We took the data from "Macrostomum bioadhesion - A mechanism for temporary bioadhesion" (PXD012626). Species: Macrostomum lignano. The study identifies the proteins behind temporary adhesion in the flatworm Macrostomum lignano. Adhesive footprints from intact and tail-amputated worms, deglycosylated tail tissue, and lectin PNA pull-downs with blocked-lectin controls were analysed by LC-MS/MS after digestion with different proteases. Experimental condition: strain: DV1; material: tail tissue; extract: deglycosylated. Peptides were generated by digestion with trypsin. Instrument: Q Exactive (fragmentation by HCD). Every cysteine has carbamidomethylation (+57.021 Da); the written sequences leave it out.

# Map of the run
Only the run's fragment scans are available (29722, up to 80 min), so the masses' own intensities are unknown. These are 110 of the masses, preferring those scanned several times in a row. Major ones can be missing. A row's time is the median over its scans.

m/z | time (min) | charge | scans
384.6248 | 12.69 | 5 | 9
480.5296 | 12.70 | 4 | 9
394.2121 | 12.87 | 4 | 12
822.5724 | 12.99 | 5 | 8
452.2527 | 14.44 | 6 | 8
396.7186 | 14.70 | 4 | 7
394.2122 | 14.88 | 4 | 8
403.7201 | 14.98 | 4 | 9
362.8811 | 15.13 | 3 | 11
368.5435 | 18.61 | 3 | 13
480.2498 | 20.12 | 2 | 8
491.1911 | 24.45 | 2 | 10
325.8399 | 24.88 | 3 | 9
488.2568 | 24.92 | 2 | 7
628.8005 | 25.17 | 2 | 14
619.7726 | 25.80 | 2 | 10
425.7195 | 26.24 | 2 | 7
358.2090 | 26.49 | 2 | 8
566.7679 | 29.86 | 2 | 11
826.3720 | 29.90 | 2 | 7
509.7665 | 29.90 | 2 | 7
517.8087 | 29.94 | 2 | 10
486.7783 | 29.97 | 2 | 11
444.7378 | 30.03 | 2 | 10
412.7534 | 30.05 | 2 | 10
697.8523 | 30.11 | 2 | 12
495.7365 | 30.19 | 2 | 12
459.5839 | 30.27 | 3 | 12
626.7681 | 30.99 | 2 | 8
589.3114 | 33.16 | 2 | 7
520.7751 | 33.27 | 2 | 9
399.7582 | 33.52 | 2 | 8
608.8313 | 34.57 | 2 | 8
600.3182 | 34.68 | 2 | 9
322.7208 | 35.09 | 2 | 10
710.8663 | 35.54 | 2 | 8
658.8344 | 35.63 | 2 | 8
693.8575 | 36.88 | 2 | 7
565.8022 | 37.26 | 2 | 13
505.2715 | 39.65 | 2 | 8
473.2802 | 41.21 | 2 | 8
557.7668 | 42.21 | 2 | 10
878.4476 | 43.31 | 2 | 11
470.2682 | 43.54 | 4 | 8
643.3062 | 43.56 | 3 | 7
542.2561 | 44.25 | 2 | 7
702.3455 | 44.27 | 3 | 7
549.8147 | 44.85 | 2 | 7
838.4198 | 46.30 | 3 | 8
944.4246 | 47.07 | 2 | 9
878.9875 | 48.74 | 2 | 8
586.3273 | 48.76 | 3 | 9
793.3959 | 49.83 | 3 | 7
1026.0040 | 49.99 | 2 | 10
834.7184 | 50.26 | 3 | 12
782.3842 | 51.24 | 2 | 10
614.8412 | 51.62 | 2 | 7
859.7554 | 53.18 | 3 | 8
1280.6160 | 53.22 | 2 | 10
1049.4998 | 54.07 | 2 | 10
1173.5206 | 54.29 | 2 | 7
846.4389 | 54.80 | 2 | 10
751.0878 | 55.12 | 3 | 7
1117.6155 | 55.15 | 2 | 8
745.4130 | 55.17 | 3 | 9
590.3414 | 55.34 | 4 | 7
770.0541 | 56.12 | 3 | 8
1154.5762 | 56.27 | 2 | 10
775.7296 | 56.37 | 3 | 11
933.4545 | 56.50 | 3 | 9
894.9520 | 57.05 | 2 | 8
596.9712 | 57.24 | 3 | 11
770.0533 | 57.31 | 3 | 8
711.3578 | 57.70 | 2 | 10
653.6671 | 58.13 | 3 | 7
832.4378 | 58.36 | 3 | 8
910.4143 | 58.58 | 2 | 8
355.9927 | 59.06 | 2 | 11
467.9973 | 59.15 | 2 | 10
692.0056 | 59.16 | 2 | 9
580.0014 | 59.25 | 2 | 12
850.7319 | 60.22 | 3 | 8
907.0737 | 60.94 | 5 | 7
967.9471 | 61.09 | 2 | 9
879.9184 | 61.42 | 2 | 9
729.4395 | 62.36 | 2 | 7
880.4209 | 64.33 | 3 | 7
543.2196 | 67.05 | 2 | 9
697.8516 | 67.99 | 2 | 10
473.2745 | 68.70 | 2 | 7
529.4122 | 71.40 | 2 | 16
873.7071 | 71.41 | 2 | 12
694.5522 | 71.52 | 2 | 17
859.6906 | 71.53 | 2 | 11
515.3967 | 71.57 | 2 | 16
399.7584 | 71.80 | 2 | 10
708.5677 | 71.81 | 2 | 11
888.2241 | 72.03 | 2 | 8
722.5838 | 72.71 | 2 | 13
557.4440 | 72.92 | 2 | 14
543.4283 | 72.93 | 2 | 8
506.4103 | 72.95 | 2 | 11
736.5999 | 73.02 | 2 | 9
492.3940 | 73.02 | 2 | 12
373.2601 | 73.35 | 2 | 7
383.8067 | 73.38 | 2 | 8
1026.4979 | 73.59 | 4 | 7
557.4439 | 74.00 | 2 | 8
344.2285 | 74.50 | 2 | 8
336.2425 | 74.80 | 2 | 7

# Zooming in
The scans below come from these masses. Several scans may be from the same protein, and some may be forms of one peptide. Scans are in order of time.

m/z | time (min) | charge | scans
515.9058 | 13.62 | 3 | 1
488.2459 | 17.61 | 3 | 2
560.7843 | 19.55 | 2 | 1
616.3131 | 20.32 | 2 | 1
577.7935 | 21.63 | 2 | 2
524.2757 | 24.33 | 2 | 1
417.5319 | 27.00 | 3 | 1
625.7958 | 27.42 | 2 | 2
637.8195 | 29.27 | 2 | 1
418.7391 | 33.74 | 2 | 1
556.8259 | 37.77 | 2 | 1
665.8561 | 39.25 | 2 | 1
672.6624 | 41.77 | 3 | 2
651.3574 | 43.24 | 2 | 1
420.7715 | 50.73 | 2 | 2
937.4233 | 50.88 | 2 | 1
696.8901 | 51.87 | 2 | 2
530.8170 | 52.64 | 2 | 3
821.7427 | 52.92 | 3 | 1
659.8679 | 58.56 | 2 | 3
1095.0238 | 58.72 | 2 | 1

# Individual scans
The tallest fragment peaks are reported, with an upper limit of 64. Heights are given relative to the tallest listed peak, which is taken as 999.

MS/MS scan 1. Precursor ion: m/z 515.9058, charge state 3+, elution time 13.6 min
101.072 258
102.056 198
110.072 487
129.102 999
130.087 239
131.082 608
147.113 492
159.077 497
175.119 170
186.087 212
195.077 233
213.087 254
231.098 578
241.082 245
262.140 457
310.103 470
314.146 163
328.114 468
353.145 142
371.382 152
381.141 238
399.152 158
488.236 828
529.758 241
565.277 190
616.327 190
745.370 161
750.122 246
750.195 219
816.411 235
Top candidate: EESAAGGQAEKPEDK (99%)
Protein: Uncharacterized protein (BOX15_Mlig025167g1, A0A267FBG5)
Annotation:
101.072 258 (imm(Q))
102.056 198 (a1)
110.072 487 (?)
129.102 999 (y1-H2O)
130.087 239 (y1-NH3)
131.082 608 (int SA-CO)
147.113 492 (y1)
159.077 497 (int SA)
175.119 170 (?)
186.087 212 (int GQ)
195.077 233 (?)
213.087 254 (?)
231.098 578 (a2)
241.082 245 (b2-H2O)
262.140 457 (y2)
310.103 470 (?)
314.146 163 (int AGGQ)
328.114 468 (b3-H2O)
353.145 142 (?)
371.382 152 (?)
381.141 238 (?)
399.152 158 (b4-H2O)
488.236 828 (y4)
529.758 241 (y10++)
565.277 190 (y11++)
616.327 190 (y5)
745.370 161 (y6)
750.122 246 (?)
750.195 219 (?)
816.411 235 (y7)

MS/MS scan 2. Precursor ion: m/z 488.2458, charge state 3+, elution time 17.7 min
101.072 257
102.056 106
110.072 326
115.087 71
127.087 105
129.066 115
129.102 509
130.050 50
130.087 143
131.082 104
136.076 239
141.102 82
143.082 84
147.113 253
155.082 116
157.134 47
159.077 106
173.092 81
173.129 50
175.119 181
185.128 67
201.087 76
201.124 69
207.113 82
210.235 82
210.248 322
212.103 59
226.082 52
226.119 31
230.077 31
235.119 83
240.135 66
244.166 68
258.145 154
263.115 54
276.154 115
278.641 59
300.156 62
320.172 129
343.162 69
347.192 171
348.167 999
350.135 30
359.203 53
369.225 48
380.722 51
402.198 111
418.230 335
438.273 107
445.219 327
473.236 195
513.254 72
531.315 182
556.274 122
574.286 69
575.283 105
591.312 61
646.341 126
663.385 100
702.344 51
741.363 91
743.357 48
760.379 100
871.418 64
Top candidate: KSGEATQNDLAAEK via the M+1 peak (99%)
Protein: Centrosomal protein of 162 kDa (A0A1I8I410)
Annotation:
101.072 257 (imm(Q))
102.056 106 (imm(E))
110.072 326 (?)
115.087 71 (?)
127.087 105 (?)
129.066 115 (?)
129.102 509 (y1-H2O)
130.050 50 (?)
130.087 143 (y1-NH3)
131.082 104 (?)
136.076 239 (?)
141.102 82 (?)
143.082 84 (?)
147.113 253 (y1)
155.082 116 (?)
157.134 47 (?)
159.077 106 (?)
173.092 81 (?)
173.129 50 (?)
175.119 181 (?)
185.128 67 (?)
201.087 76 (?)
201.124 69 (?)
207.113 82 (?)
210.235 82 (?)
210.248 322 (?)
212.103 59 (?)
226.082 52 (?)
226.119 31 (?)
230.077 31 (?)
235.119 83 (?)
240.135 66 (?)
244.166 68 (?)
258.145 154 (y2-H2O)
263.115 54 (?)
276.154 115 (y2)
278.641 59 (b6-H2O++)
300.156 62 (int DLA)
320.172 129 (?)
343.162 69 (b7-NH3++)
347.192 171 (y3)
348.167 999 (?)
350.135 30 (?)
359.203 53 (?)
369.225 48 (?)
380.722 51 (?)
402.198 111 (b4)
418.230 335 (y4)
438.273 107 (?)
445.219 327 (?)
473.236 195 (b5)
513.254 72 (?)
531.315 182 (y5)
556.274 122 (b6-H2O)
574.286 69 (b6)
575.283 105 (?)
591.312 61 (?)
646.341 126 (y6)
663.385 100 (?)
702.344 51 (b7)
741.363 91 (?)
743.357 48 (y7-NH3)
760.379 100 (y7)
871.418 64 (y8-NH3)

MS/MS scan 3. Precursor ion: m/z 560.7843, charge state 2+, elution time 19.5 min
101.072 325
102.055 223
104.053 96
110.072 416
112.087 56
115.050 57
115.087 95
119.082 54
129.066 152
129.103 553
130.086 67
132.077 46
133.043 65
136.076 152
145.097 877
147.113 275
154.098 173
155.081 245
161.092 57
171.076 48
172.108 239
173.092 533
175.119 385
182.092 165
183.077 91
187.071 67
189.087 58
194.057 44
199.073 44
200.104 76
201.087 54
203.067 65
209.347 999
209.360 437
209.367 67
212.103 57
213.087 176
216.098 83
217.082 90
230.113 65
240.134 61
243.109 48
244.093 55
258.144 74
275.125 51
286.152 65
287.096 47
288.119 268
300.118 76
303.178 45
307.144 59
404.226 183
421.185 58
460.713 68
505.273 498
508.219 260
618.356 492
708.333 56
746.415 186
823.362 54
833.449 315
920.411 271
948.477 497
Top candidate: TADSQLTTQR (99%)
Protein: Uncharacterized protein (BOX15_Mlig011350g1, A0A267EXP9)
Annotation:
101.072 325 (imm(Q))
102.055 223 (?)
104.053 96 (?)
110.072 416 (?)
112.087 56 (imm(R-NH3))
115.050 57 (?)
115.087 95 (?)
119.082 54 (?)
129.066 152 (?)
129.103 553 (?)
130.086 67 (?)
132.077 46 (?)
133.043 65 (?)
136.076 152 (?)
145.097 877 (a2)
147.113 275 (?)
154.098 173 (?)
155.081 245 (b2-H2O)
161.092 57 (?)
171.076 48 (?)
172.108 239 (?)
173.092 533 (b2)
175.119 385 (y1)
182.092 165 (?)
183.077 91 (?)
187.071 67 (?)
189.087 58 (?)
194.057 44 (?)
199.073 44 (?)
200.104 76 (?)
201.087 54 (?)
203.067 65 (?)
209.347 999 (?)
209.360 437 (?)
209.367 67 (?)
212.103 57 (?)
213.087 176 (?)
216.098 83 (?)
217.082 90 (?)
230.113 65 (?)
240.134 61 (?)
243.109 48 (?)
244.093 55 (?)
258.144 74 (?)
275.125 51 (?)
286.152 65 (y2-NH3)
287.096 47 (?)
288.119 268 (b3)
300.118 76 (?)
303.178 45 (y2)
307.144 59 (?)
404.226 183 (y3)
421.185 58 (?)
460.713 68 (?)
505.273 498 (y4)
508.219 260 (?)
618.356 492 (y5)
708.333 56 (?)
746.415 186 (y6)
823.362 54 (?)
833.449 315 (y7)
920.411 271 (?)
948.477 497 (y8)

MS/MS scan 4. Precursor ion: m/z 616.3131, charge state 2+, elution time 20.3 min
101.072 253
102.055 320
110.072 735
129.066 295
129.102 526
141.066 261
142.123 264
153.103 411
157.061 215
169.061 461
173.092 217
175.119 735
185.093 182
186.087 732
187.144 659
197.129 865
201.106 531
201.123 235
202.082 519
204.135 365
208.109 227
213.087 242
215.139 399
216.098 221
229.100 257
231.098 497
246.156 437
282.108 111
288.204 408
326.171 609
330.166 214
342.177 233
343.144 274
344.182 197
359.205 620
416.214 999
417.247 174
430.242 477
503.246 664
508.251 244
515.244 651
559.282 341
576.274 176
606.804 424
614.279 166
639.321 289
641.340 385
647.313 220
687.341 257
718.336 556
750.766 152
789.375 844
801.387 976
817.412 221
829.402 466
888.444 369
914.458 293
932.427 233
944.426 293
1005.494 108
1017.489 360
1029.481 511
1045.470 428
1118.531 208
Top candidate: ITEVASQSPDGK (99%)
Protein: Fibrinogen C-terminal domain-containing protein (BOX15_Mlig005727g1, A0A267EW76)
Annotation:
101.072 253 (imm(Q))
102.055 320 (imm(E))
110.072 735 (?)
129.066 295 (?)
129.102 526 (y1-H2O)
141.066 261 (?)
142.123 264 (?)
153.103 411 (?)
157.061 215 (?)
169.061 461 (?)
173.092 217 (?)
175.119 735 (?)
185.093 182 (?)
186.087 732 (?)
187.144 659 (a2)
197.129 865 (b2-H2O)
201.106 531 (?)
201.123 235 (?)
202.082 519 (?)
204.135 365 (y2)
208.109 227 (?)
213.087 242 (?)
215.139 399 (b2)
216.098 221 (?)
229.100 257 (?)
231.098 497 (?)
246.156 437 (?)
282.108 111 (?)
288.204 408 (?)
326.171 609 (b3-H2O)
330.166 214 (int TEV)
342.177 233 (?)
343.144 274 (?)
344.182 197 (b3)
359.205 620 (?)
416.214 999 (y4)
417.247 174 (?)
430.242 477 (?)
503.246 664 (y5)
508.251 244 (?)
515.244 651 (?)
559.282 341 (?)
576.274 176 (?)
606.804 424 (?)
614.279 166 (y6-NH3)
639.321 289 (?)
641.340 385 (?)
647.313 220 (?)
687.341 257 (?)
718.336 556 (y7)
750.766 152 (?)
789.375 844 (y8)
801.387 976 (?)
817.412 221 (?)
829.402 466 (?)
888.444 369 (y9)
914.458 293 (?)
932.427 233 (?)
944.426 293 (?)
1005.494 108 (?)
1017.489 360 (y10)
1029.481 511 (?)
1045.470 428 (?)
1118.531 208 (y11)

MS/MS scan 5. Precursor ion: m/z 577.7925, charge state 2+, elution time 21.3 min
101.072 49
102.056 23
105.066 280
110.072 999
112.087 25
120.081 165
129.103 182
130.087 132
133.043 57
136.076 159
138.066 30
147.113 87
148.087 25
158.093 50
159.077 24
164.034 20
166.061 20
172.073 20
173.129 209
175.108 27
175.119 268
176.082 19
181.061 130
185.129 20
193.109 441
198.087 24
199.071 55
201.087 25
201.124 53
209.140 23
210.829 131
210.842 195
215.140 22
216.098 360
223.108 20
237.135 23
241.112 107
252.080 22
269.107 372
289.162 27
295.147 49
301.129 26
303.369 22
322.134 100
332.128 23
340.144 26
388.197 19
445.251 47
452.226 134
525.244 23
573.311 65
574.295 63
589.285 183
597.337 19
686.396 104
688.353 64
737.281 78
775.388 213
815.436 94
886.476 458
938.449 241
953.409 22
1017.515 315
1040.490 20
Top candidate: HMAEIQGNVR (99%)
Protein: Centrosomal protein of 162 kDa (A0A1I8I410)
Annotation:
101.072 49 (imm(Q))
102.056 23 (imm(E))
105.066 280 (?)
110.072 999 (imm(H))
112.087 25 (imm(R-NH3))
120.081 165 (?)
129.103 182 (?)
130.087 132 (?)
133.043 57 (?)
136.076 159 (?)
138.066 30 (?)
147.113 87 (?)
148.087 25 (?)
158.093 50 (y1-NH3)
159.077 24 (?)
164.034 20 (?)
166.061 20 (?)
172.073 20 (int GN)
173.129 209 (?)
175.108 27 (?)
175.119 268 (y1)
176.082 19 (?)
181.061 130 (?)
185.129 20 (?)
193.109 441 (?)
198.087 24 (?)
199.071 55 (?)
201.087 25 (int AE)
201.124 53 (?)
209.140 23 (?)
210.829 131 (?)
210.842 195 (?)
215.140 22 (?)
216.098 360 (?)
223.108 20 (?)
237.135 23 (?)
241.112 107 (a2)
252.080 22 (?)
269.107 372 (b2)
289.162 27 (?)
295.147 49 (?)
301.129 26 (?)
303.369 22 (?)
322.134 100 (b3-H2O)
332.128 23 (int MAE)
340.144 26 (b3)
388.197 19 (?)
445.251 47 (y4)
452.226 134 (?)
525.244 23 (?)
573.311 65 (y5)
574.295 63 (?)
589.285 183 (?)
597.337 19 (?)
686.396 104 (y6)
688.353 64 (?)
737.281 78 (?)
775.388 213 (?)
815.436 94 (y7)
886.476 458 (y8)
938.449 241 (?)
953.409 22 (?)
1017.515 315 (y9)
1040.490 20 (?)

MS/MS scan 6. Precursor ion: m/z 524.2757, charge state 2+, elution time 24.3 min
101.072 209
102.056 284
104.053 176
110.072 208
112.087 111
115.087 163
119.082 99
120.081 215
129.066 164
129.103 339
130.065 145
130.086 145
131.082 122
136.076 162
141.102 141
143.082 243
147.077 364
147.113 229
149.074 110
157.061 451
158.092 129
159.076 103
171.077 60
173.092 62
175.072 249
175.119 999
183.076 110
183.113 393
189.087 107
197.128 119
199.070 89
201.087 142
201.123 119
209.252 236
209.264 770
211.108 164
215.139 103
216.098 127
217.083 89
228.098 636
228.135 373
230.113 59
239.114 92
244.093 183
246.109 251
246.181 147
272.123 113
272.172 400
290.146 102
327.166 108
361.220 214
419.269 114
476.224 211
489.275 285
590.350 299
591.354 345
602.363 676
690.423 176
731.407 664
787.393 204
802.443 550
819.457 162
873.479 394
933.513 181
Top candidate: SSAAELQSVR (99%)
Protein: Uncharacterized protein (BOX15_Mlig011350g1, A0A267EXP9)
Annotation:
101.072 209 (imm(Q))
102.056 284 (imm(E))
104.053 176 (?)
110.072 208 (?)
112.087 111 (imm(R-NH3))
115.087 163 (?)
119.082 99 (?)
120.081 215 (?)
129.066 164 (?)
129.103 339 (?)
130.065 145 (?)
130.086 145 (?)
131.082 122 (?)
136.076 162 (?)
141.102 141 (?)
143.082 243 (?)
147.077 364 (a2)
147.113 229 (?)
149.074 110 (?)
157.061 451 (b2-H2O)
158.092 129 (y1-NH3)
159.076 103 (?)
171.077 60 (?)
173.092 62 (?)
175.072 249 (b2)
175.119 999 (y1)
183.076 110 (?)
183.113 393 (?)
189.087 107 (?)
197.128 119 (?)
199.070 89 (?)
201.087 142 (?)
201.123 119 (?)
209.252 236 (?)
209.264 770 (?)
211.108 164 (?)
215.139 103 (?)
216.098 127 (?)
217.083 89 (?)
228.098 636 (b3-H2O)
228.135 373 (?)
230.113 59 (int SAA)
239.114 92 (?)
244.093 183 (?)
246.109 251 (b3)
246.181 147 (?)
272.123 113 (int AAE)
272.172 400 (?)
290.146 102 (?)
327.166 108 (?)
361.220 214 (y3)
419.269 114 (?)
476.224 211 (?)
489.275 285 (y4)
590.350 299 (?)
591.354 345 (?)
602.363 676 (y5)
690.423 176 (?)
731.407 664 (y6)
787.393 204 (?)
802.443 550 (y7)
819.457 162 (?)
873.479 394 (y8)
933.513 181 (?)

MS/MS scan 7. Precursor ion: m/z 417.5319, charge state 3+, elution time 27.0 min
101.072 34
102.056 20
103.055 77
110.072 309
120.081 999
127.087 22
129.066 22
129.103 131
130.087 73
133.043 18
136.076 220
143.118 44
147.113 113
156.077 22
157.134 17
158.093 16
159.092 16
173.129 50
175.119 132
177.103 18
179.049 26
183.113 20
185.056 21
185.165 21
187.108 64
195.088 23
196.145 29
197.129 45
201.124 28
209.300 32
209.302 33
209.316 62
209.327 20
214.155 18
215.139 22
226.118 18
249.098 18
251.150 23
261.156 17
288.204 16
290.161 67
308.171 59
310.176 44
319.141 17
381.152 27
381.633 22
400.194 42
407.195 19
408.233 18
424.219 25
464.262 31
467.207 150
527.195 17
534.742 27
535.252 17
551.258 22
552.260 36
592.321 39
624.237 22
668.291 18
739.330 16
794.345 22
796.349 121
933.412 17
Top candidate: FGLHGADENYK (99%)
Protein: Fibrinogen C-terminal domain-containing protein (BOX15_Mlig005727g1, A0A267EW76)
Annotation:
101.072 34 (int GA-CO)
102.056 20 (imm(E))
103.055 77 (?)
110.072 309 (imm(H))
120.081 999 (imm(F))
127.087 22 (?)
129.066 22 (int GA)
129.103 131 (y1-H2O)
130.087 73 (y1-NH3)
133.043 18 (?)
136.076 220 (imm(Y))
143.118 44 (?)
147.113 113 (y1)
156.077 22 (?)
157.134 17 (?)
158.093 16 (?)
159.092 16 (?)
173.129 50 (?)
175.119 132 (?)
177.103 18 (a2)
179.049 26 (?)
183.113 20 (?)
185.056 21 (?)
185.165 21 (?)
187.108 64 (?)
195.088 23 (int HG)
196.145 29 (?)
197.129 45 (?)
201.124 28 (?)
209.300 32 (?)
209.302 33 (?)
209.316 62 (?)
209.327 20 (?)
214.155 18 (?)
215.139 22 (?)
226.118 18 (?)
249.098 18 (?)
251.150 23 (int LH)
261.156 17 (?)
288.204 16 (?)
290.161 67 (?)
308.171 59 (int GLH)
310.176 44 (y2)
319.141 17 (?)
381.152 27 (int HGAD)
381.633 22 (?)
400.194 42 (?)
407.195 19 (y3-NH3)
408.233 18 (?)
424.219 25 (y3)
464.262 31 (?)
467.207 150 (y8++)
527.195 17 (?)
534.742 27 (?)
535.252 17 (y4-H2O)
551.258 22 (?)
552.260 36 (y10++)
592.321 39 (?)
624.237 22 (?)
668.291 18 (y5)
739.330 16 (y6)
794.345 22 (?)
796.349 121 (y7)
933.412 17 (y8)

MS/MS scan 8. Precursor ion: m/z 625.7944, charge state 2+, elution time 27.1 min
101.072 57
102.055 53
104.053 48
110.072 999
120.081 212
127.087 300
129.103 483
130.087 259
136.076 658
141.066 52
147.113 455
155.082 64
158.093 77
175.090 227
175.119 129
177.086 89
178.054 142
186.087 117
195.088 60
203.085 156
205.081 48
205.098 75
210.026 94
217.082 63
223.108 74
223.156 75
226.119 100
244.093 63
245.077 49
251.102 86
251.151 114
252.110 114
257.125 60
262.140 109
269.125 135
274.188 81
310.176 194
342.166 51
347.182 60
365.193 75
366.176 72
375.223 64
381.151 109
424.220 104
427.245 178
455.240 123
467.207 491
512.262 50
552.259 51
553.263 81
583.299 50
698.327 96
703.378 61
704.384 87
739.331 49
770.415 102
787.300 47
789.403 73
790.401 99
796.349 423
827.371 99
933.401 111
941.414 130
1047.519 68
The same neutral mass as scan 7, in a different charge state and at about the same time. Shared peaks include scan 7's y1, y2, y3, y6, y7, y8, y8++ and y10++.
Top candidate: FGLHGADENYK (99%)
Protein: Fibrinogen C-terminal domain-containing protein (BOX15_Mlig005727g1, A0A267EW76)
Annotation:
101.072 57 (?)
102.055 53 (imm(E))
104.053 48 (?)
110.072 999 (imm(H))
120.081 212 (imm(F))
127.087 300 (?)
129.103 483 (y1-H2O)
130.087 259 (y1-NH3)
136.076 658 (imm(Y))
141.066 52 (?)
147.113 455 (y1)
155.082 64 (?)
158.093 77 (?)
175.090 227 (?)
175.119 129 (?)
177.086 89 (?)
178.054 142 (?)
186.087 117 (?)
195.088 60 (int HG)
203.085 156 (?)
205.081 48 (?)
205.098 75 (b2)
210.026 94 (?)
217.082 63 (int DE-CO)
223.108 74 (?)
223.156 75 (int LH-CO)
226.119 100 (?)
244.093 63 (int EN)
245.077 49 (int DE)
251.102 86 (?)
251.151 114 (int LH)
252.110 114 (?)
257.125 60 (?)
262.140 109 (?)
269.125 135 (?)
274.188 81 (?)
310.176 194 (y2)
342.166 51 (?)
347.182 60 (?)
365.193 75 (int GLHG)
366.176 72 (?)
375.223 64 (?)
381.151 109 (int HGAD)
424.220 104 (y3)
427.245 178 (a4)
455.240 123 (b4)
467.207 491 (y8++)
512.262 50 (b5)
552.259 51 (y10++)
553.263 81 (y4)
583.299 50 (b6)
698.327 96 (b7)
703.378 61 (?)
704.384 87 (?)
739.331 49 (y6)
770.415 102 (?)
787.300 47 (?)
789.403 73 (?)
790.401 99 (?)
796.349 423 (y7)
827.371 99 (b8)
933.401 111 (y8)
941.414 130 (b9)
1047.519 68 (?)

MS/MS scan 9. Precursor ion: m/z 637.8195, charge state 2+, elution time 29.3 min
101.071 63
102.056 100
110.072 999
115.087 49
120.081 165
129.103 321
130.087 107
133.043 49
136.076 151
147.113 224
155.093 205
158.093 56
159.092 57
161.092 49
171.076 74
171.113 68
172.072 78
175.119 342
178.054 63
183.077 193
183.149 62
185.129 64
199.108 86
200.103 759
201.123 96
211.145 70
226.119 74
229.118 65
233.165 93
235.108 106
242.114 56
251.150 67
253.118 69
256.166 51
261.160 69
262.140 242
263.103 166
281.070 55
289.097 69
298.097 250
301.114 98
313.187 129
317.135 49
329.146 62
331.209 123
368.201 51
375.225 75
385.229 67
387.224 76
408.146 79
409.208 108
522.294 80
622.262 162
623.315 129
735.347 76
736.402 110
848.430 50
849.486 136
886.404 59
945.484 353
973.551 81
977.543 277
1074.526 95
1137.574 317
Top candidate: HCQLIYEGVR (99%)
Protein: Fibrinogen C-terminal domain-containing protein (BOX15_Mlig005727g1, A0A267EW76)
Annotation:
101.071 63 (imm(Q))
102.056 100 (imm(E))
110.072 999 (imm(H))
115.087 49 (?)
120.081 165 (?)
129.103 321 (?)
130.087 107 (?)
133.043 49 (imm(C(cam)))
136.076 151 (imm(Y))
147.113 224 (?)
155.093 205 (?)
158.093 56 (y1-NH3)
159.092 57 (?)
161.092 49 (?)
171.076 74 (?)
171.113 68 (?)
172.072 78 (?)
175.119 342 (y1)
178.054 63 (?)
183.077 193 (?)
183.149 62 (?)
185.129 64 (?)
199.108 86 (?)
200.103 759 (?)
201.123 96 (?)
211.145 70 (?)
226.119 74 (?)
229.118 65 (?)
233.165 93 (?)
235.108 106 (?)
242.114 56 (?)
251.150 67 (?)
253.118 69 (?)
256.166 51 (?)
261.160 69 (?)
262.140 242 (?)
263.103 166 (?)
281.070 55 (?)
289.097 69 (?)
298.097 250 (b2)
301.114 98 (?)
313.187 129 (?)
317.135 49 (?)
329.146 62 (?)
331.209 123 (y3)
368.201 51 (?)
375.225 75 (?)
385.229 67 (?)
387.224 76 (?)
408.146 79 (b3-H2O)
409.208 108 (?)
522.294 80 (?)
622.262 162 (?)
623.315 129 (y5)
735.347 76 (?)
736.402 110 (y6)
848.430 50 (?)
849.486 136 (y7)
886.404 59 (?)
945.484 353 (?)
973.551 81 (?)
977.543 277 (y8)
1074.526 95 (?)
1137.574 317 (y9)

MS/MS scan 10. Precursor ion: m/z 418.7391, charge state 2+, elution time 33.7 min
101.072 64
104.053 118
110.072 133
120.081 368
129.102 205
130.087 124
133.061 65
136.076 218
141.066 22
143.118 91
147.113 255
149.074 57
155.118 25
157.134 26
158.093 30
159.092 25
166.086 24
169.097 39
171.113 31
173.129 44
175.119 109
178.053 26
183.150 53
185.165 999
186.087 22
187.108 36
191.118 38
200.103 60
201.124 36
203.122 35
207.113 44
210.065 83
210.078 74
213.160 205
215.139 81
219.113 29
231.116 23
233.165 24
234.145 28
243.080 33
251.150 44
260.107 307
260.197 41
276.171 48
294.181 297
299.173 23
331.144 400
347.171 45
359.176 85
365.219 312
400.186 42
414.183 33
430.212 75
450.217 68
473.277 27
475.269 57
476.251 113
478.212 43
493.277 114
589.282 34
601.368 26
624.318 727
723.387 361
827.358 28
Top candidate: IVMQAFK (99%)
Protein: alanine transaminase (A0A1I8GBC8)
Annotation:
101.072 64 (imm(Q))
104.053 118 (imm(M))
110.072 133 (?)
120.081 368 (imm(F))
129.102 205 (y1-H2O)
130.087 124 (y1-NH3)
133.061 65 (?)
136.076 218 (?)
141.066 22 (?)
143.118 91 (?)
147.113 255 (y1)
149.074 57 (?)
155.118 25 (?)
157.134 26 (?)
158.093 30 (?)
159.092 25 (?)
166.086 24 (?)
169.097 39 (?)
171.113 31 (?)
173.129 44 (?)
175.119 109 (?)
178.053 26 (?)
183.150 53 (?)
185.165 999 (a2)
186.087 22 (?)
187.108 36 (?)
191.118 38 (int AF-CO)
200.103 60 (int QA)
201.124 36 (?)
203.122 35 (int VM-CO)
207.113 44 (?)
210.065 83 (?)
210.078 74 (?)
213.160 205 (b2)
215.139 81 (?)
219.113 29 (int AF)
231.116 23 (int VM)
233.165 24 (?)
234.145 28 (?)
243.080 33 (?)
251.150 44 (?)
260.107 307 (int MQ)
260.197 41 (?)
276.171 48 (y2-H2O)
294.181 297 (y2)
299.173 23 (?)
331.144 400 (int MQA)
347.171 45 (int QAF)
359.176 85 (int VMQ)
365.219 312 (y3)
400.186 42 (?)
414.183 33 (?)
430.212 75 (int VMQA)
450.217 68 (?)
473.277 27 (?)
475.269 57 (y4-H2O)
476.251 113 (y4-NH3)
478.212 43 (int MQAF)
493.277 114 (y4)
589.282 34 (?)
601.368 26 (?)
624.318 727 (y5)
723.387 361 (y6)
827.358 28 (?)

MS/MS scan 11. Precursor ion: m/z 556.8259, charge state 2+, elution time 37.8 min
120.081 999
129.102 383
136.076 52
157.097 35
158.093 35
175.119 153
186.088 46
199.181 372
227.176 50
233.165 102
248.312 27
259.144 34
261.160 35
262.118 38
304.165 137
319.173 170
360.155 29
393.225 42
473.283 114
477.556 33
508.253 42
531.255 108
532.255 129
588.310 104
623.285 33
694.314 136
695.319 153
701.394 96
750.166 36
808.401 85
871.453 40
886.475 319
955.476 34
Top candidate: LIGQIDALNR (90%)
Protein: Centrosomal protein of 162 kDa (A0A1I8I410)
Annotation:
120.081 999 (?)
129.102 383 (?)
136.076 52 (?)
157.097 35 (?)
158.093 35 (y1-NH3)
175.119 153 (y1)
186.088 46 (?)
199.181 372 (a2)
227.176 50 (b2)
233.165 102 (?)
248.312 27 (?)
259.144 34 (?)
261.160 35 (?)
262.118 38 (?)
304.165 137 (?)
319.173 170 (?)
360.155 29 (?)
393.225 42 (?)
473.283 114 (y4)
477.556 33 (?)
508.253 42 (?)
531.255 108 (?)
532.255 129 (?)
588.310 104 (y5)
623.285 33 (?)
694.314 136 (?)
695.319 153 (?)
701.394 96 (y6)
750.166 36 (?)
808.401 85 (?)
871.453 40 (?)
886.475 319 (y8)
955.476 34 (?)

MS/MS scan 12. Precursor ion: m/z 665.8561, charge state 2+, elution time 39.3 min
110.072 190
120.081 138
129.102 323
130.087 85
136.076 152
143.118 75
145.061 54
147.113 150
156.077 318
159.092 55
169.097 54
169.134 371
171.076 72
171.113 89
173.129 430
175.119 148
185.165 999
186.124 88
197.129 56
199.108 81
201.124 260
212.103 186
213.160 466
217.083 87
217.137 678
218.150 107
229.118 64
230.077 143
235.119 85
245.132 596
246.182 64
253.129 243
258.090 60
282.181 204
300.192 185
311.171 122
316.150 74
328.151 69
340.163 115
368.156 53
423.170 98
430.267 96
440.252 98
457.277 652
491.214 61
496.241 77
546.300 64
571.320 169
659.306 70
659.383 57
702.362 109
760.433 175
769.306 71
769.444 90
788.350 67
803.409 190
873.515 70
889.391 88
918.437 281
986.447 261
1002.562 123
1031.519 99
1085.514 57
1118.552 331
Top candidate: VLSLDTMNPNVK (99%)
Protein: alanine transaminase (A0A1I8GBC8)
Annotation:
110.072 190 (?)
120.081 138 (?)
129.102 323 (y1-H2O)
130.087 85 (y1-NH3)
136.076 152 (?)
143.118 75 (?)
145.061 54 (?)
147.113 150 (y1)
156.077 318 (?)
159.092 55 (?)
169.097 54 (?)
169.134 371 (?)
171.076 72 (?)
171.113 89 (?)
173.129 430 (?)
175.119 148 (?)
185.165 999 (a2)
186.124 88 (?)
197.129 56 (?)
199.108 81 (?)
201.124 260 (?)
212.103 186 (?)
213.160 466 (b2)
217.083 87 (?)
217.137 678 (?)
218.150 107 (?)
229.118 64 (?)
230.077 143 (?)
235.119 85 (?)
245.132 596 (?)
246.182 64 (y2)
253.129 243 (?)
258.090 60 (?)
282.181 204 (b3-H2O)
300.192 185 (b3)
311.171 122 (int PNV)
316.150 74 (int SLD)
328.151 69 (?)
340.163 115 (?)
368.156 53 (?)
423.170 98 (?)
430.267 96 (?)
440.252 98 (y4-NH3)
457.277 652 (y4)
491.214 61 (?)
496.241 77 (?)
546.300 64 (?)
571.320 169 (y5)
659.306 70 (?)
659.383 57 (?)
702.362 109 (y6)
760.433 175 (?)
769.306 71 (?)
769.444 90 (?)
788.350 67 (?)
803.409 190 (y7)
873.515 70 (?)
889.391 88 (?)
918.437 281 (y8)
986.447 261 (?)
1002.562 123 (?)
1031.519 99 (y9)
1085.514 57 (?)
1118.552 331 (y10)

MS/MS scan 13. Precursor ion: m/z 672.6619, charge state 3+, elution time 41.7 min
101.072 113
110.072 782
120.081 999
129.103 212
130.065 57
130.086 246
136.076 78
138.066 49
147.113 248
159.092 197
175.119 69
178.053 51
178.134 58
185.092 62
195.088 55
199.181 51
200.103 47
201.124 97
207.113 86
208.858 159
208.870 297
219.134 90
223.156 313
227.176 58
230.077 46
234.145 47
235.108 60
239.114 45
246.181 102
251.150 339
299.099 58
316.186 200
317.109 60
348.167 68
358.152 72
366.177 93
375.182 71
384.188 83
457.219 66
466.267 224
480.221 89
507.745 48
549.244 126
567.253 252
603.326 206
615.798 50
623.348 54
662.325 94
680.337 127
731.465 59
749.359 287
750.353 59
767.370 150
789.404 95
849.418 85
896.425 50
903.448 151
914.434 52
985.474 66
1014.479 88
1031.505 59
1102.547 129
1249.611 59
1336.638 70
Top candidate: HLDNSLSFAQNWHGYVK (99%)
Protein: Fibrinogen C-terminal domain-containing protein (BOX15_Mlig005727g1, A0A267EW76)
Annotation:
101.072 113 (imm(Q))
110.072 782 (imm(H))
120.081 999 (imm(F))
129.103 212 (y1-H2O)
130.065 57 (?)
130.086 246 (y1-NH3)
136.076 78 (imm(Y))
138.066 49 (?)
147.113 248 (y1)
159.092 197 (imm(W))
175.119 69 (?)
178.053 51 (?)
178.134 58 (?)
185.092 62 (?)
195.088 55 (int HG)
199.181 51 (?)
200.103 47 (int AQ)
201.124 97 (int SL)
207.113 86 (int SF-CO)
208.858 159 (?)
208.870 297 (?)
219.134 90 (?)
223.156 313 (a2)
227.176 58 (?)
230.077 46 (int DN)
234.145 47 (?)
235.108 60 (int SF)
239.114 45 (?)
246.181 102 (y2)
251.150 339 (b2)
299.099 58 (int DNS-H2O)
316.186 200 (?)
317.109 60 (int DNS)
348.167 68 (b3-H2O)
358.152 72 (int HGY)
366.177 93 (b3)
375.182 71 (b7-H2O++)
384.188 83 (b7++)
457.219 66 (int HGYV)
466.267 224 (y4)
480.221 89 (b4)
507.745 48 (y8-NH3++)
549.244 126 (b5-H2O)
567.253 252 (b5)
603.326 206 (y5)
615.798 50 (?)
623.348 54 (?)
662.325 94 (b6-H2O)
680.337 127 (b6)
731.465 59 (?)
749.359 287 (b7-H2O)
750.353 59 (?)
767.370 150 (b7)
789.404 95 (y6)
849.418 85 (?)
896.425 50 (b8-H2O)
903.448 151 (y7)
914.434 52 (b8)
985.474 66 (b9)
1014.479 88 (y8-NH3)
1031.505 59 (y8)
1102.547 129 (y9)
1249.611 59 (y10)
1336.638 70 (y11)

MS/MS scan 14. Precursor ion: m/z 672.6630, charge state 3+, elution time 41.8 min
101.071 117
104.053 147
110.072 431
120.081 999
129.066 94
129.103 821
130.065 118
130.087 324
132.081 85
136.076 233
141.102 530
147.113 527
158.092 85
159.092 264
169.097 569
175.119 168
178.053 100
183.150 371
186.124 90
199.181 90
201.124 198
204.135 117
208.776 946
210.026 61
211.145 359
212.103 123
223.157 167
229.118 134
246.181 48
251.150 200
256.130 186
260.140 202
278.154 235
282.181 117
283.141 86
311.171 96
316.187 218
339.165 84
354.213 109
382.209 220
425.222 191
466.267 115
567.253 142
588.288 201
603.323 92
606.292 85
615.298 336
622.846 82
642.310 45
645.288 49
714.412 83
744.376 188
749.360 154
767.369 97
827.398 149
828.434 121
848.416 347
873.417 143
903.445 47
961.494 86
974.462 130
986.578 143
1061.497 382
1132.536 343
Same precursor as scan 13 and at about the same time. Recurring here: that scan's b2, b5, b7, y1, y2, y4, y5 and y7.
Top candidate: HLDNSLSFAQNWHGYVK (99%)
Protein: Fibrinogen C-terminal domain-containing protein (BOX15_Mlig005727g1, A0A267EW76)
Annotation:
101.071 117 (imm(Q))
104.053 147 (?)
110.072 431 (imm(H))
120.081 999 (imm(F))
129.066 94 (?)
129.103 821 (y1-H2O)
130.065 118 (?)
130.087 324 (y1-NH3)
132.081 85 (?)
136.076 233 (imm(Y))
141.102 530 (?)
147.113 527 (y1)
158.092 85 (?)
159.092 264 (imm(W))
169.097 569 (?)
175.119 168 (?)
178.053 100 (?)
183.150 371 (?)
186.124 90 (?)
199.181 90 (?)
201.124 198 (?)
204.135 117 (?)
208.776 946 (?)
210.026 61 (?)
211.145 359 (?)
212.103 123 (?)
223.157 167 (a2)
229.118 134 (?)
246.181 48 (y2)
251.150 200 (b2)
256.130 186 (?)
260.140 202 (?)
278.154 235 (?)
282.181 117 (?)
283.141 86 (?)
311.171 96 (?)
316.187 218 (?)
339.165 84 (?)
354.213 109 (?)
382.209 220 (?)
425.222 191 (?)
466.267 115 (y4)
567.253 142 (b5)
588.288 201 (?)
603.323 92 (y5)
606.292 85 (?)
615.298 336 (?)
622.846 82 (?)
642.310 45 (?)
645.288 49 (?)
714.412 83 (?)
744.376 188 (?)
749.360 154 (b7-H2O)
767.369 97 (b7)
827.398 149 (?)
828.434 121 (?)
848.416 347 (?)
873.417 143 (?)
903.445 47 (y7)
961.494 86 (?)
974.462 130 (?)
986.578 143 (?)
1061.497 382 (?)
1132.536 343 (?)

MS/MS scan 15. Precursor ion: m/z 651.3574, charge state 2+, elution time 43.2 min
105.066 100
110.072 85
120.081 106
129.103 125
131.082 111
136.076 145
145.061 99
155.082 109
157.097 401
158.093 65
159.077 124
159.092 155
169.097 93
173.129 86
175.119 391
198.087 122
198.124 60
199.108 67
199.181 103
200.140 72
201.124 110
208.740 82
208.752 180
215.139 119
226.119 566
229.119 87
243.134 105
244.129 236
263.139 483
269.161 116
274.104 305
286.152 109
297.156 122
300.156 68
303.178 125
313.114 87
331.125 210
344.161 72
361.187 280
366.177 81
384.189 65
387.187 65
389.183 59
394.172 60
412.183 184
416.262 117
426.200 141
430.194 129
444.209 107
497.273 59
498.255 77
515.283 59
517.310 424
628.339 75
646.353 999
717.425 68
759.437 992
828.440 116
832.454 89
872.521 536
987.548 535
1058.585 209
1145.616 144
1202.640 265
Top candidate: VGSADLIETLQR (99%)
Protein: EGF-like domain-containing protein (A0A1I8HEF0)
Annotation:
105.066 100 (?)
110.072 85 (?)
120.081 106 (?)
129.103 125 (a2)
131.082 111 (int SA-CO)
136.076 145 (?)
145.061 99 (int GS)
155.082 109 (?)
157.097 401 (b2)
158.093 65 (y1-NH3)
159.077 124 (int SA)
159.092 155 (?)
169.097 93 (?)
173.129 86 (?)
175.119 391 (y1)
198.087 122 (?)
198.124 60 (?)
199.108 67 (?)
199.181 103 (?)
200.140 72 (?)
201.124 110 (int DL-CO)
208.740 82 (?)
208.752 180 (?)
215.139 119 (int TL)
226.119 566 (b3-H2O)
229.119 87 (int DL)
243.134 105 (int IE)
244.129 236 (b3)
263.139 483 (?)
269.161 116 (?)
274.104 305 (int SAD)
286.152 109 (y2-NH3)
297.156 122 (b4-H2O)
300.156 68 (int ADL)
303.178 125 (y2)
313.114 87 (?)
331.125 210 (int GSAD)
344.161 72 (?)
361.187 280 (?)
366.177 81 (?)
384.189 65 (?)
387.187 65 (int SADL)
389.183 59 (?)
394.172 60 (?)
412.183 184 (b5-H2O)
416.262 117 (y3)
426.200 141 (?)
430.194 129 (b5)
444.209 107 (?)
497.273 59 (?)
498.255 77 (?)
515.283 59 (?)
517.310 424 (y4)
628.339 75 (y5-H2O)
646.353 999 (y5)
717.425 68 (?)
759.437 992 (y6)
828.440 116 (?)
832.454 89 (?)
872.521 536 (y7)
987.548 535 (y8)
1058.585 209 (y9)
1145.616 144 (y10)
1202.640 265 (y11)

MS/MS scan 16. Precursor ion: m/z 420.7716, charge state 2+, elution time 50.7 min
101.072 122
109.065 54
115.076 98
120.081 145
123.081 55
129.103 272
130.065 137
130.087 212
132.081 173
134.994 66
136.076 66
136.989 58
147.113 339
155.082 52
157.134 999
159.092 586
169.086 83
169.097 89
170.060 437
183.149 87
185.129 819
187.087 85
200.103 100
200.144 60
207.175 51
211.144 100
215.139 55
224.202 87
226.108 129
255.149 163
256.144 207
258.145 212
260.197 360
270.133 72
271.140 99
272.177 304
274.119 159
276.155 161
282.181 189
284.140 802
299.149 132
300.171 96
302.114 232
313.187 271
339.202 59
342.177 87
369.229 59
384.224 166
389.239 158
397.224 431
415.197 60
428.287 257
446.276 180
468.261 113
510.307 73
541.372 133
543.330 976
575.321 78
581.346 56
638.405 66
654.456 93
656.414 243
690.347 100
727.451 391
Top candidate: IALPWIK (99%)
Protein: EGF-like domain-containing protein (A0A1I8HEF0)
Annotation:
101.072 122 (?)
109.065 54 (?)
115.076 98 (?)
120.081 145 (?)
123.081 55 (?)
129.103 272 (y1-H2O)
130.065 137 (?)
130.087 212 (y1-NH3)
132.081 173 (?)
134.994 66 (?)
136.076 66 (?)
136.989 58 (?)
147.113 339 (y1)
155.082 52 (?)
157.134 999 (a2)
159.092 586 (imm(W))
169.086 83 (?)
169.097 89 (?)
170.060 437 (?)
183.149 87 (int LP-CO)
185.129 819 (b2)
187.087 85 (?)
200.103 100 (?)
200.144 60 (?)
207.175 51 (?)
211.144 100 (int LP)
215.139 55 (?)
224.202 87 (?)
226.108 129 (?)
255.149 163 (?)
256.144 207 (int PW-CO)
258.145 212 (?)
260.197 360 (y2)
270.133 72 (?)
271.140 99 (?)
272.177 304 (int WI-CO)
274.119 159 (?)
276.155 161 (?)
282.181 189 (int ALP)
284.140 802 (int PW)
299.149 132 (?)
300.171 96 (int WI)
302.114 232 (?)
313.187 271 (?)
339.202 59 (?)
342.177 87 (?)
369.229 59 (?)
384.224 166 (?)
389.239 158 (?)
397.224 431 (int LPW)
415.197 60 (?)
428.287 257 (?)
446.276 180 (y3)
468.261 113 (int ALPW)
510.307 73 (int LPWI)
541.372 133 (?)
543.330 976 (y4)
575.321 78 (?)
581.346 56 (b5)
638.405 66 (?)
654.456 93 (?)
656.414 243 (y5)
690.347 100 (?)
727.451 391 (y6)

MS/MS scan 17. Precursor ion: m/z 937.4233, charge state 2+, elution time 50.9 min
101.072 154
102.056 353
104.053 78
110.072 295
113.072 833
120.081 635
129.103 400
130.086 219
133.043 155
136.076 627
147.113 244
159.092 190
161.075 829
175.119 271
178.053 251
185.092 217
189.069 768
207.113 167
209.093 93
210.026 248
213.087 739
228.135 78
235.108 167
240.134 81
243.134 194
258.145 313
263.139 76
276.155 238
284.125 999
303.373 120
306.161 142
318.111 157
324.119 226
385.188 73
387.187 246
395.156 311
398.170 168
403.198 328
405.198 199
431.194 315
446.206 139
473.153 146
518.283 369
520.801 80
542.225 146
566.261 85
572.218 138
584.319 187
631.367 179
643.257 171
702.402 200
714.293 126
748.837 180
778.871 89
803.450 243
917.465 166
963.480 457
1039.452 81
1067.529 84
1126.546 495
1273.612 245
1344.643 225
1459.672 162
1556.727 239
Top candidate: GMEPDAFYCTALLEEK (99%)
Protein: alanine transaminase (A0A1I8GBC8)
Annotation:
101.072 154 (?)
102.056 353 (imm(E))
104.053 78 (imm(M))
110.072 295 (?)
113.072 833 (?)
120.081 635 (imm(F))
129.103 400 (y1-H2O)
130.086 219 (y1-NH3)
133.043 155 (imm(C(cam)))
136.076 627 (imm(Y))
147.113 244 (y1)
159.092 190 (?)
161.075 829 (a2)
175.119 271 (?)
178.053 251 (?)
185.092 217 (int PD-CO)
189.069 768 (b2)
207.113 167 (?)
209.093 93 (?)
210.026 248 (?)
213.087 739 (int PD)
228.135 78 (?)
235.108 167 (?)
240.134 81 (?)
243.134 194 (int LE)
258.145 313 (y2-H2O)
263.139 76 (?)
276.155 238 (y2)
284.125 999 (int PDA)
303.373 120 (?)
306.161 142 (?)
318.111 157 (b3)
324.119 226 (?)
385.188 73 (?)
387.187 246 (y3-H2O)
395.156 311 (?)
398.170 168 (?)
403.198 328 (?)
405.198 199 (y3)
431.194 315 (int PDAF)
446.206 139 (int CTAL)
473.153 146 (?)
518.283 369 (y4)
520.801 80 (?)
542.225 146 (?)
566.261 85 (?)
572.218 138 (int FYCT)
584.319 187 (?)
631.367 179 (y5)
643.257 171 (?)
702.402 200 (y6)
714.293 126 (?)
748.837 180 (?)
778.871 89 (y13++)
803.450 243 (y7)
917.465 166 (?)
963.480 457 (y8)
1039.452 81 (?)
1067.529 84 (?)
1126.546 495 (y9)
1273.612 245 (y10)
1344.643 225 (y11)
1459.672 162 (y12)
1556.727 239 (y13)

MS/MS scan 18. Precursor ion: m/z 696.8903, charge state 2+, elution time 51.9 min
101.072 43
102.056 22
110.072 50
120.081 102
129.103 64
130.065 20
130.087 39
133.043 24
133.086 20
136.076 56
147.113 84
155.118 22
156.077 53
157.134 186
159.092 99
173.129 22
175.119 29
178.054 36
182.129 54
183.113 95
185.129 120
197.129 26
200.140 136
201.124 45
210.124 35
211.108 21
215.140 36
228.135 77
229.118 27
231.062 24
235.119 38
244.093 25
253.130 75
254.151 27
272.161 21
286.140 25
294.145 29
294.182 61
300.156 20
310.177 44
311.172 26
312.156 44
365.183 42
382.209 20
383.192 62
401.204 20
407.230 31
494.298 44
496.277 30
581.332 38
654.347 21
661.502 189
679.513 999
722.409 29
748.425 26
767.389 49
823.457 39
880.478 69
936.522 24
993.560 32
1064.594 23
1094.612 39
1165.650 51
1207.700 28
Top candidate: QVTALLADSSLFK (99%)
Protein: alanine transaminase (A0A1I8GBC8)
Annotation:
101.072 43 (a1)
102.056 22 (?)
110.072 50 (?)
120.081 102 (imm(F))
129.103 64 (y1-H2O)
130.065 20 (?)
130.087 39 (y1-NH3)
133.043 24 (?)
133.086 20 (?)
136.076 56 (?)
147.113 84 (y1)
155.118 22 (?)
156.077 53 (?)
157.134 186 (?)
159.092 99 (?)
173.129 22 (?)
175.119 29 (?)
178.054 36 (?)
182.129 54 (?)
183.113 95 (?)
185.129 120 (?)
197.129 26 (?)
200.140 136 (a2)
201.124 45 (?)
210.124 35 (b2-H2O)
211.108 21 (b2-NH3)
215.140 36 (?)
228.135 77 (b2)
229.118 27 (?)
231.062 24 (?)
235.119 38 (?)
244.093 25 (?)
253.130 75 (?)
254.151 27 (int VTA-H2O)
272.161 21 (int VTA)
286.140 25 (?)
294.145 29 (?)
294.182 61 (y2)
300.156 20 (int LAD)
310.177 44 (?)
311.172 26 (b3-H2O)
312.156 44 (b3-NH3)
365.183 42 (?)
382.209 20 (b4-H2O)
383.192 62 (b4-NH3)
401.204 20 (?)
407.230 31 (?)
494.298 44 (y4)
496.277 30 (b5-NH3)
581.332 38 (y5)
654.347 21 (?)
661.502 189 (?)
679.513 999 (?)
722.409 29 (?)
748.425 26 (?)
767.389 49 (y7)
823.457 39 (?)
880.478 69 (y8)
936.522 24 (?)
993.560 32 (y9)
1064.594 23 (y10)
1094.612 39 (?)
1165.650 51 (y11)
1207.700 28 (?)

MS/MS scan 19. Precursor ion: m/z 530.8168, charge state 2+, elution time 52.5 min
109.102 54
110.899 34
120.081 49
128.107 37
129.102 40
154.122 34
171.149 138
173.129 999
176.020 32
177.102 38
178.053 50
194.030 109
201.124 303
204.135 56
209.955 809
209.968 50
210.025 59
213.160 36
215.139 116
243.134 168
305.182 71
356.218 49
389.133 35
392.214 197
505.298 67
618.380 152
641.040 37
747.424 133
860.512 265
Top candidate: SILELLSTGK (99%)
Protein: alanine transaminase (A0A1I8GBC8)
Annotation:
109.102 54 (?)
110.899 34 (?)
120.081 49 (?)
128.107 37 (?)
129.102 40 (y1-H2O)
154.122 34 (?)
171.149 138 (?)
173.129 999 (a2)
176.020 32 (?)
177.102 38 (?)
178.053 50 (?)
194.030 109 (?)
201.124 303 (b2)
204.135 56 (y2)
209.955 809 (?)
209.968 50 (?)
210.025 59 (?)
213.160 36 (?)
215.139 116 (int LE-CO)
243.134 168 (int LE)
305.182 71 (y3)
356.218 49 (int ILE)
389.133 35 (?)
392.214 197 (y4)
505.298 67 (y5)
618.380 152 (y6)
641.040 37 (?)
747.424 133 (y7)
860.512 265 (y8)

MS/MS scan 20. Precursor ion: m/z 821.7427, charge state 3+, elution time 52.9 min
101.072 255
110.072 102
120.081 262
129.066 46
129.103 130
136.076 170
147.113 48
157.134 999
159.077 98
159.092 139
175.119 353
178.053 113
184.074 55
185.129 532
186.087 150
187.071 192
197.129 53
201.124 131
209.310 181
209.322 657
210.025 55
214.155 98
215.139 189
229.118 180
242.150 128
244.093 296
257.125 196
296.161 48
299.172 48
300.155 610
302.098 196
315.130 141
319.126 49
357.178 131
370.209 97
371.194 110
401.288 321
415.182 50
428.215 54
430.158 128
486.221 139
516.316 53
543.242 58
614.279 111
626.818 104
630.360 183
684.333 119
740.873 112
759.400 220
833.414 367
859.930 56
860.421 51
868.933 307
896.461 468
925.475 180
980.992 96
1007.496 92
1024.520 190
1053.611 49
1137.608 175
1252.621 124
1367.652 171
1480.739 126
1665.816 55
Top candidate: ALDADQLAGQLDDLQHENDLLR (99%)
Protein: Centrosomal protein of 162 kDa (A0A1I8I410)
Annotation:
101.072 255 (imm(Q))
110.072 102 (imm(H))
120.081 262 (?)
129.066 46 (int AG)
129.103 130 (?)
136.076 170 (?)
147.113 48 (?)
157.134 999 (a2)
159.077 98 (int DA-CO)
159.092 139 (?)
175.119 353 (y1)
178.053 113 (?)
184.074 55 (?)
185.129 532 (b2)
186.087 150 (int GQ)
187.071 192 (int DA)
197.129 53 (?)
201.124 131 (int LD-CO)
209.310 181 (?)
209.322 657 (?)
210.025 55 (?)
214.155 98 (int QL-CO)
215.139 189 (?)
229.118 180 (int LD)
242.150 128 (int QL)
244.093 296 (int DQ)
257.125 196 (int AGQ)
296.161 48 (?)
299.172 48 (int GQL)
300.155 610 (b3)
302.098 196 (int DAD)
315.130 141 (int ADQ)
319.126 49 (?)
357.178 131 (int DQL)
370.209 97 (int QLAG)
371.194 110 (b4)
401.288 321 (y3)
415.182 50 (int LDAD)
428.215 54 (int ADQL)
430.158 128 (int DADQ)
486.221 139 (b5)
516.316 53 (y4)
543.242 58 (?)
614.279 111 (b6)
626.818 104 (y10++)
630.360 183 (y5)
684.333 119 (y11++)
740.873 112 (y12++)
759.400 220 (y6)
833.414 367 (y14++)
859.930 56 (y15-H2O++)
860.421 51 (y15-NH3++)
868.933 307 (y15++)
896.461 468 (y7)
925.475 180 (y16++)
980.992 96 (y17-NH3++)
1007.496 92 (y8-NH3)
1024.520 190 (y8)
1053.611 49 (?)
1137.608 175 (y9)
1252.621 124 (y10)
1367.652 171 (y11)
1480.739 126 (y12)
1665.816 55 (y14)

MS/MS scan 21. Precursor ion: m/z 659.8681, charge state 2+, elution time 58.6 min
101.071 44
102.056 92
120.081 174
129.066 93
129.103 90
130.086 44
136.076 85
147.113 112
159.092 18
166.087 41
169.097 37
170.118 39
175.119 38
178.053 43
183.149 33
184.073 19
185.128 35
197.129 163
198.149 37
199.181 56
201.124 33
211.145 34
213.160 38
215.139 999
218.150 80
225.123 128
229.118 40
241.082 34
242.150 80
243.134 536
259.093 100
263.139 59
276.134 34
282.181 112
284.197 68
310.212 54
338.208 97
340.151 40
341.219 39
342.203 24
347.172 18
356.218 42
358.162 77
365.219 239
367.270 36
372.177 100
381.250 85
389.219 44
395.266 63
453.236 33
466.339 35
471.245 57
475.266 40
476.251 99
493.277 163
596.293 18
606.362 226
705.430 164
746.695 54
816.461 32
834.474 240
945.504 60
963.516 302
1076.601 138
Top candidate: EIIEEVLQFAK (99%)
Protein: alanine transaminase (A0A1I8GBC8)
Annotation:
101.071 44 (imm(Q))
102.056 92 (a1)
120.081 174 (imm(F))
129.066 93 (?)
129.103 90 (y1-H2O)
130.086 44 (y1-NH3)
136.076 85 (?)
147.113 112 (y1)
159.092 18 (?)
166.087 41 (?)
169.097 37 (?)
170.118 39 (?)
175.119 38 (?)
178.053 43 (?)
183.149 33 (?)
184.073 19 (?)
185.128 35 (?)
197.129 163 (?)
198.149 37 (?)
199.181 56 (?)
201.124 33 (y2-NH3)
211.145 34 (?)
213.160 38 (int VL)
215.139 999 (a2)
218.150 80 (y2)
225.123 128 (b2-H2O)
229.118 40 (int EV)
241.082 34 (int EE-H2O)
242.150 80 (int LQ)
243.134 536 (b2)
259.093 100 (int EE)
263.139 59 (?)
276.134 34 (int QF)
282.181 112 (?)
284.197 68 (?)
310.212 54 (?)
338.208 97 (b3-H2O)
340.151 40 (int EEV-H2O)
341.219 39 (int VLQ)
342.203 24 (int EVL)
347.172 18 (int QFA)
356.218 42 (b3)
358.162 77 (int EEV)
365.219 239 (y3)
367.270 36 (?)
372.177 100 (int IEE)
381.250 85 (?)
389.219 44 (int LQF)
395.266 63 (?)
453.236 33 (?)
466.339 35 (?)
471.245 57 (int IEEV)
475.266 40 (y4-H2O)
476.251 99 (y4-NH3)
493.277 163 (y4)
596.293 18 (b5-H2O)
606.362 226 (y5)
705.430 164 (y6)
746.695 54 (?)
816.461 32 (y7-H2O)
834.474 240 (y7)
945.504 60 (y8-H2O)
963.516 302 (y8)
1076.601 138 (y9)

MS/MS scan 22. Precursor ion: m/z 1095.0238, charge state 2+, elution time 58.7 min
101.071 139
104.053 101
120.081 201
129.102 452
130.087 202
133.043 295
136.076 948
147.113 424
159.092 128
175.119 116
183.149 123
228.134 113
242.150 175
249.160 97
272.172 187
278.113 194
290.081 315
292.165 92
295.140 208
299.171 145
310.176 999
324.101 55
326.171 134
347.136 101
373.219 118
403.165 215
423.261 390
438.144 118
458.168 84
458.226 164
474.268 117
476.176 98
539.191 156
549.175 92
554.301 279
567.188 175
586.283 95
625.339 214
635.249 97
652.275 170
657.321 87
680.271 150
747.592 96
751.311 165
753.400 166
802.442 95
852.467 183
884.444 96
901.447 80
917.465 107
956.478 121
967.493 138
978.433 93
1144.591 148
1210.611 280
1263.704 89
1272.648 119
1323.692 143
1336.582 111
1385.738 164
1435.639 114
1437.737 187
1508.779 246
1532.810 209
Top candidate: GGYCELANIDKDVQAMLYK via the M+1 peak (99%)
Protein: alanine transaminase (A0A1I8GBC8)
Annotation:
101.071 139 (imm(Q))
104.053 101 (imm(M))
120.081 201 (?)
129.102 452 (y1-H2O)
130.087 202 (y1-NH3)
133.043 295 (imm(C(cam)))
136.076 948 (imm(Y))
147.113 424 (y1)
159.092 128 (?)
175.119 116 (?)
183.149 123 (?)
228.134 113 (int NI)
242.150 175 (?)
249.160 97 (?)
272.172 187 (?)
278.113 194 (b3)
290.081 315 (int CE)
292.165 92 (y2-H2O)
295.140 208 (?)
299.171 145 (int LAN)
310.176 999 (y2)
324.101 55 (int YC)
326.171 134 (?)
347.136 101 (?)
373.219 118 (?)
403.165 215 (int CEL)
423.261 390 (y3)
438.144 118 (b4)
458.168 84 (?)
458.226 164 (int DKDV)
474.268 117 (?)
476.176 98 (?)
539.191 156 (a5)
549.175 92 (b5-H2O)
554.301 279 (y4)
567.188 175 (b5)
586.283 95 (?)
625.339 214 (y5)
635.249 97 (?)
652.275 170 (a6)
657.321 87 (?)
680.271 150 (b6)
747.592 96 (?)
751.311 165 (b7)
753.400 166 (y6)
802.442 95 (?)
852.467 183 (y7)
884.444 96 (?)
901.447 80 (?)
917.465 107 (?)
956.478 121 (?)
967.493 138 (y8)
978.433 93 (b9)
1144.591 148 (?)
1210.611 280 (y10)
1263.704 89 (?)
1272.648 119 (?)
1323.692 143 (y11)
1336.582 111 (b12)
1385.738 164 (?)
1435.639 114 (b13)
1437.737 187 (y12)
1508.779 246 (y13)
1532.810 209 (?)

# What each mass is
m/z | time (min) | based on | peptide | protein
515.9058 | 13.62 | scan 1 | EESAAGGQAEKPEDK | Uncharacterized protein (A0A267FBG5)
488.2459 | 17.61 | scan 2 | KSGEATQNDLAAEK via the M+1 peak | Centrosomal protein of 162 kDa (A0A1I8I410)
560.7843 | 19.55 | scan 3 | TADSQLTTQR | Uncharacterized protein (A0A267EXP9)
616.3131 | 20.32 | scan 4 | ITEVASQSPDGK | Fibrinogen C-terminal domain-containing protein (A0A267EW76)
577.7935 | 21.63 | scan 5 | HMAEIQGNVR | Centrosomal protein of 162 kDa (A0A1I8I410)
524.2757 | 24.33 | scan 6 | SSAAELQSVR | Uncharacterized protein (A0A267EXP9)
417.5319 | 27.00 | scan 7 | FGLHGADENYK | Fibrinogen C-terminal domain-containing protein (A0A267EW76)
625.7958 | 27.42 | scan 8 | FGLHGADENYK | Fibrinogen C-terminal domain-containing protein (A0A267EW76)
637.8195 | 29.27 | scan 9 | HCQLIYEGVR | Fibrinogen C-terminal domain-containing protein (A0A267EW76)
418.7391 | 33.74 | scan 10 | IVMQAFK | alanine transaminase (A0A1I8GBC8)
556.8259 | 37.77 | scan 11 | LIGQIDALNR | Centrosomal protein of 162 kDa (A0A1I8I410)
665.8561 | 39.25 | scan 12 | VLSLDTMNPNVK | alanine transaminase (A0A1I8GBC8)
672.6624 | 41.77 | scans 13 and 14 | HLDNSLSFAQNWHGYVK | Fibrinogen C-terminal domain-containing protein (A0A267EW76)
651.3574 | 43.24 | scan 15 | VGSADLIETLQR | EGF-like domain-containing protein (A0A1I8HEF0)
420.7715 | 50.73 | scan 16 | IALPWIK | EGF-like domain-containing protein (A0A1I8HEF0)
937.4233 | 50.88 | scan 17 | GMEPDAFYCTALLEEK | alanine transaminase (A0A1I8GBC8)
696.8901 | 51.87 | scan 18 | QVTALLADSSLFK | alanine transaminase (A0A1I8GBC8)
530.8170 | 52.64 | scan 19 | SILELLSTGK | alanine transaminase (A0A1I8GBC8)
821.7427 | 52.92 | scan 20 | ALDADQLAGQLDDLQHENDLLR | Centrosomal protein of 162 kDa (A0A1I8I410)
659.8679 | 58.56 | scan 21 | EIIEEVLQFAK | alanine transaminase (A0A1I8GBC8)
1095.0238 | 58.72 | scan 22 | GGYCELANIDKDVQAMLYK via the M+1 peak | alanine transaminase (A0A1I8GBC8)

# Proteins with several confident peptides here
- Scans 2, 5, 11 and 20: 4 peptides of Centrosomal protein of 162 kDa (A0A1I8I410). These scans cover residues 22-31, 344-353, 623-636 and 825-846 of its 998 residues.
- Scans 3 and 6: 2 peptides of Uncharacterized protein (BOX15_Mlig011350g1, A0A267EXP9). These scans cover residues 34-43 and 67-76 of its 303 residues.
- Scans 4, 7, 8, 9, 13 and 14: 4 peptides of Fibrinogen C-terminal domain-containing protein (BOX15_Mlig005727g1, A0A267EW76). These scans cover residues 82-93, 193-209, 233-242 and 256-266 of its 362 residues.
- Scans 10, 12, 17, 18, 19, 21 and 22: 7 peptides of alanine transaminase (A0A1I8GBC8). These scans cover residues 11-22, 75-87, 157-166, 245-255, 316-334, 424-439 and 471-477 of its 524 residues.
- Scans 15 and 16: 2 peptides of EGF-like domain-containing protein (A0A1I8HEF0). These scans cover residues 85-91 and 132-143 of its 286 residues.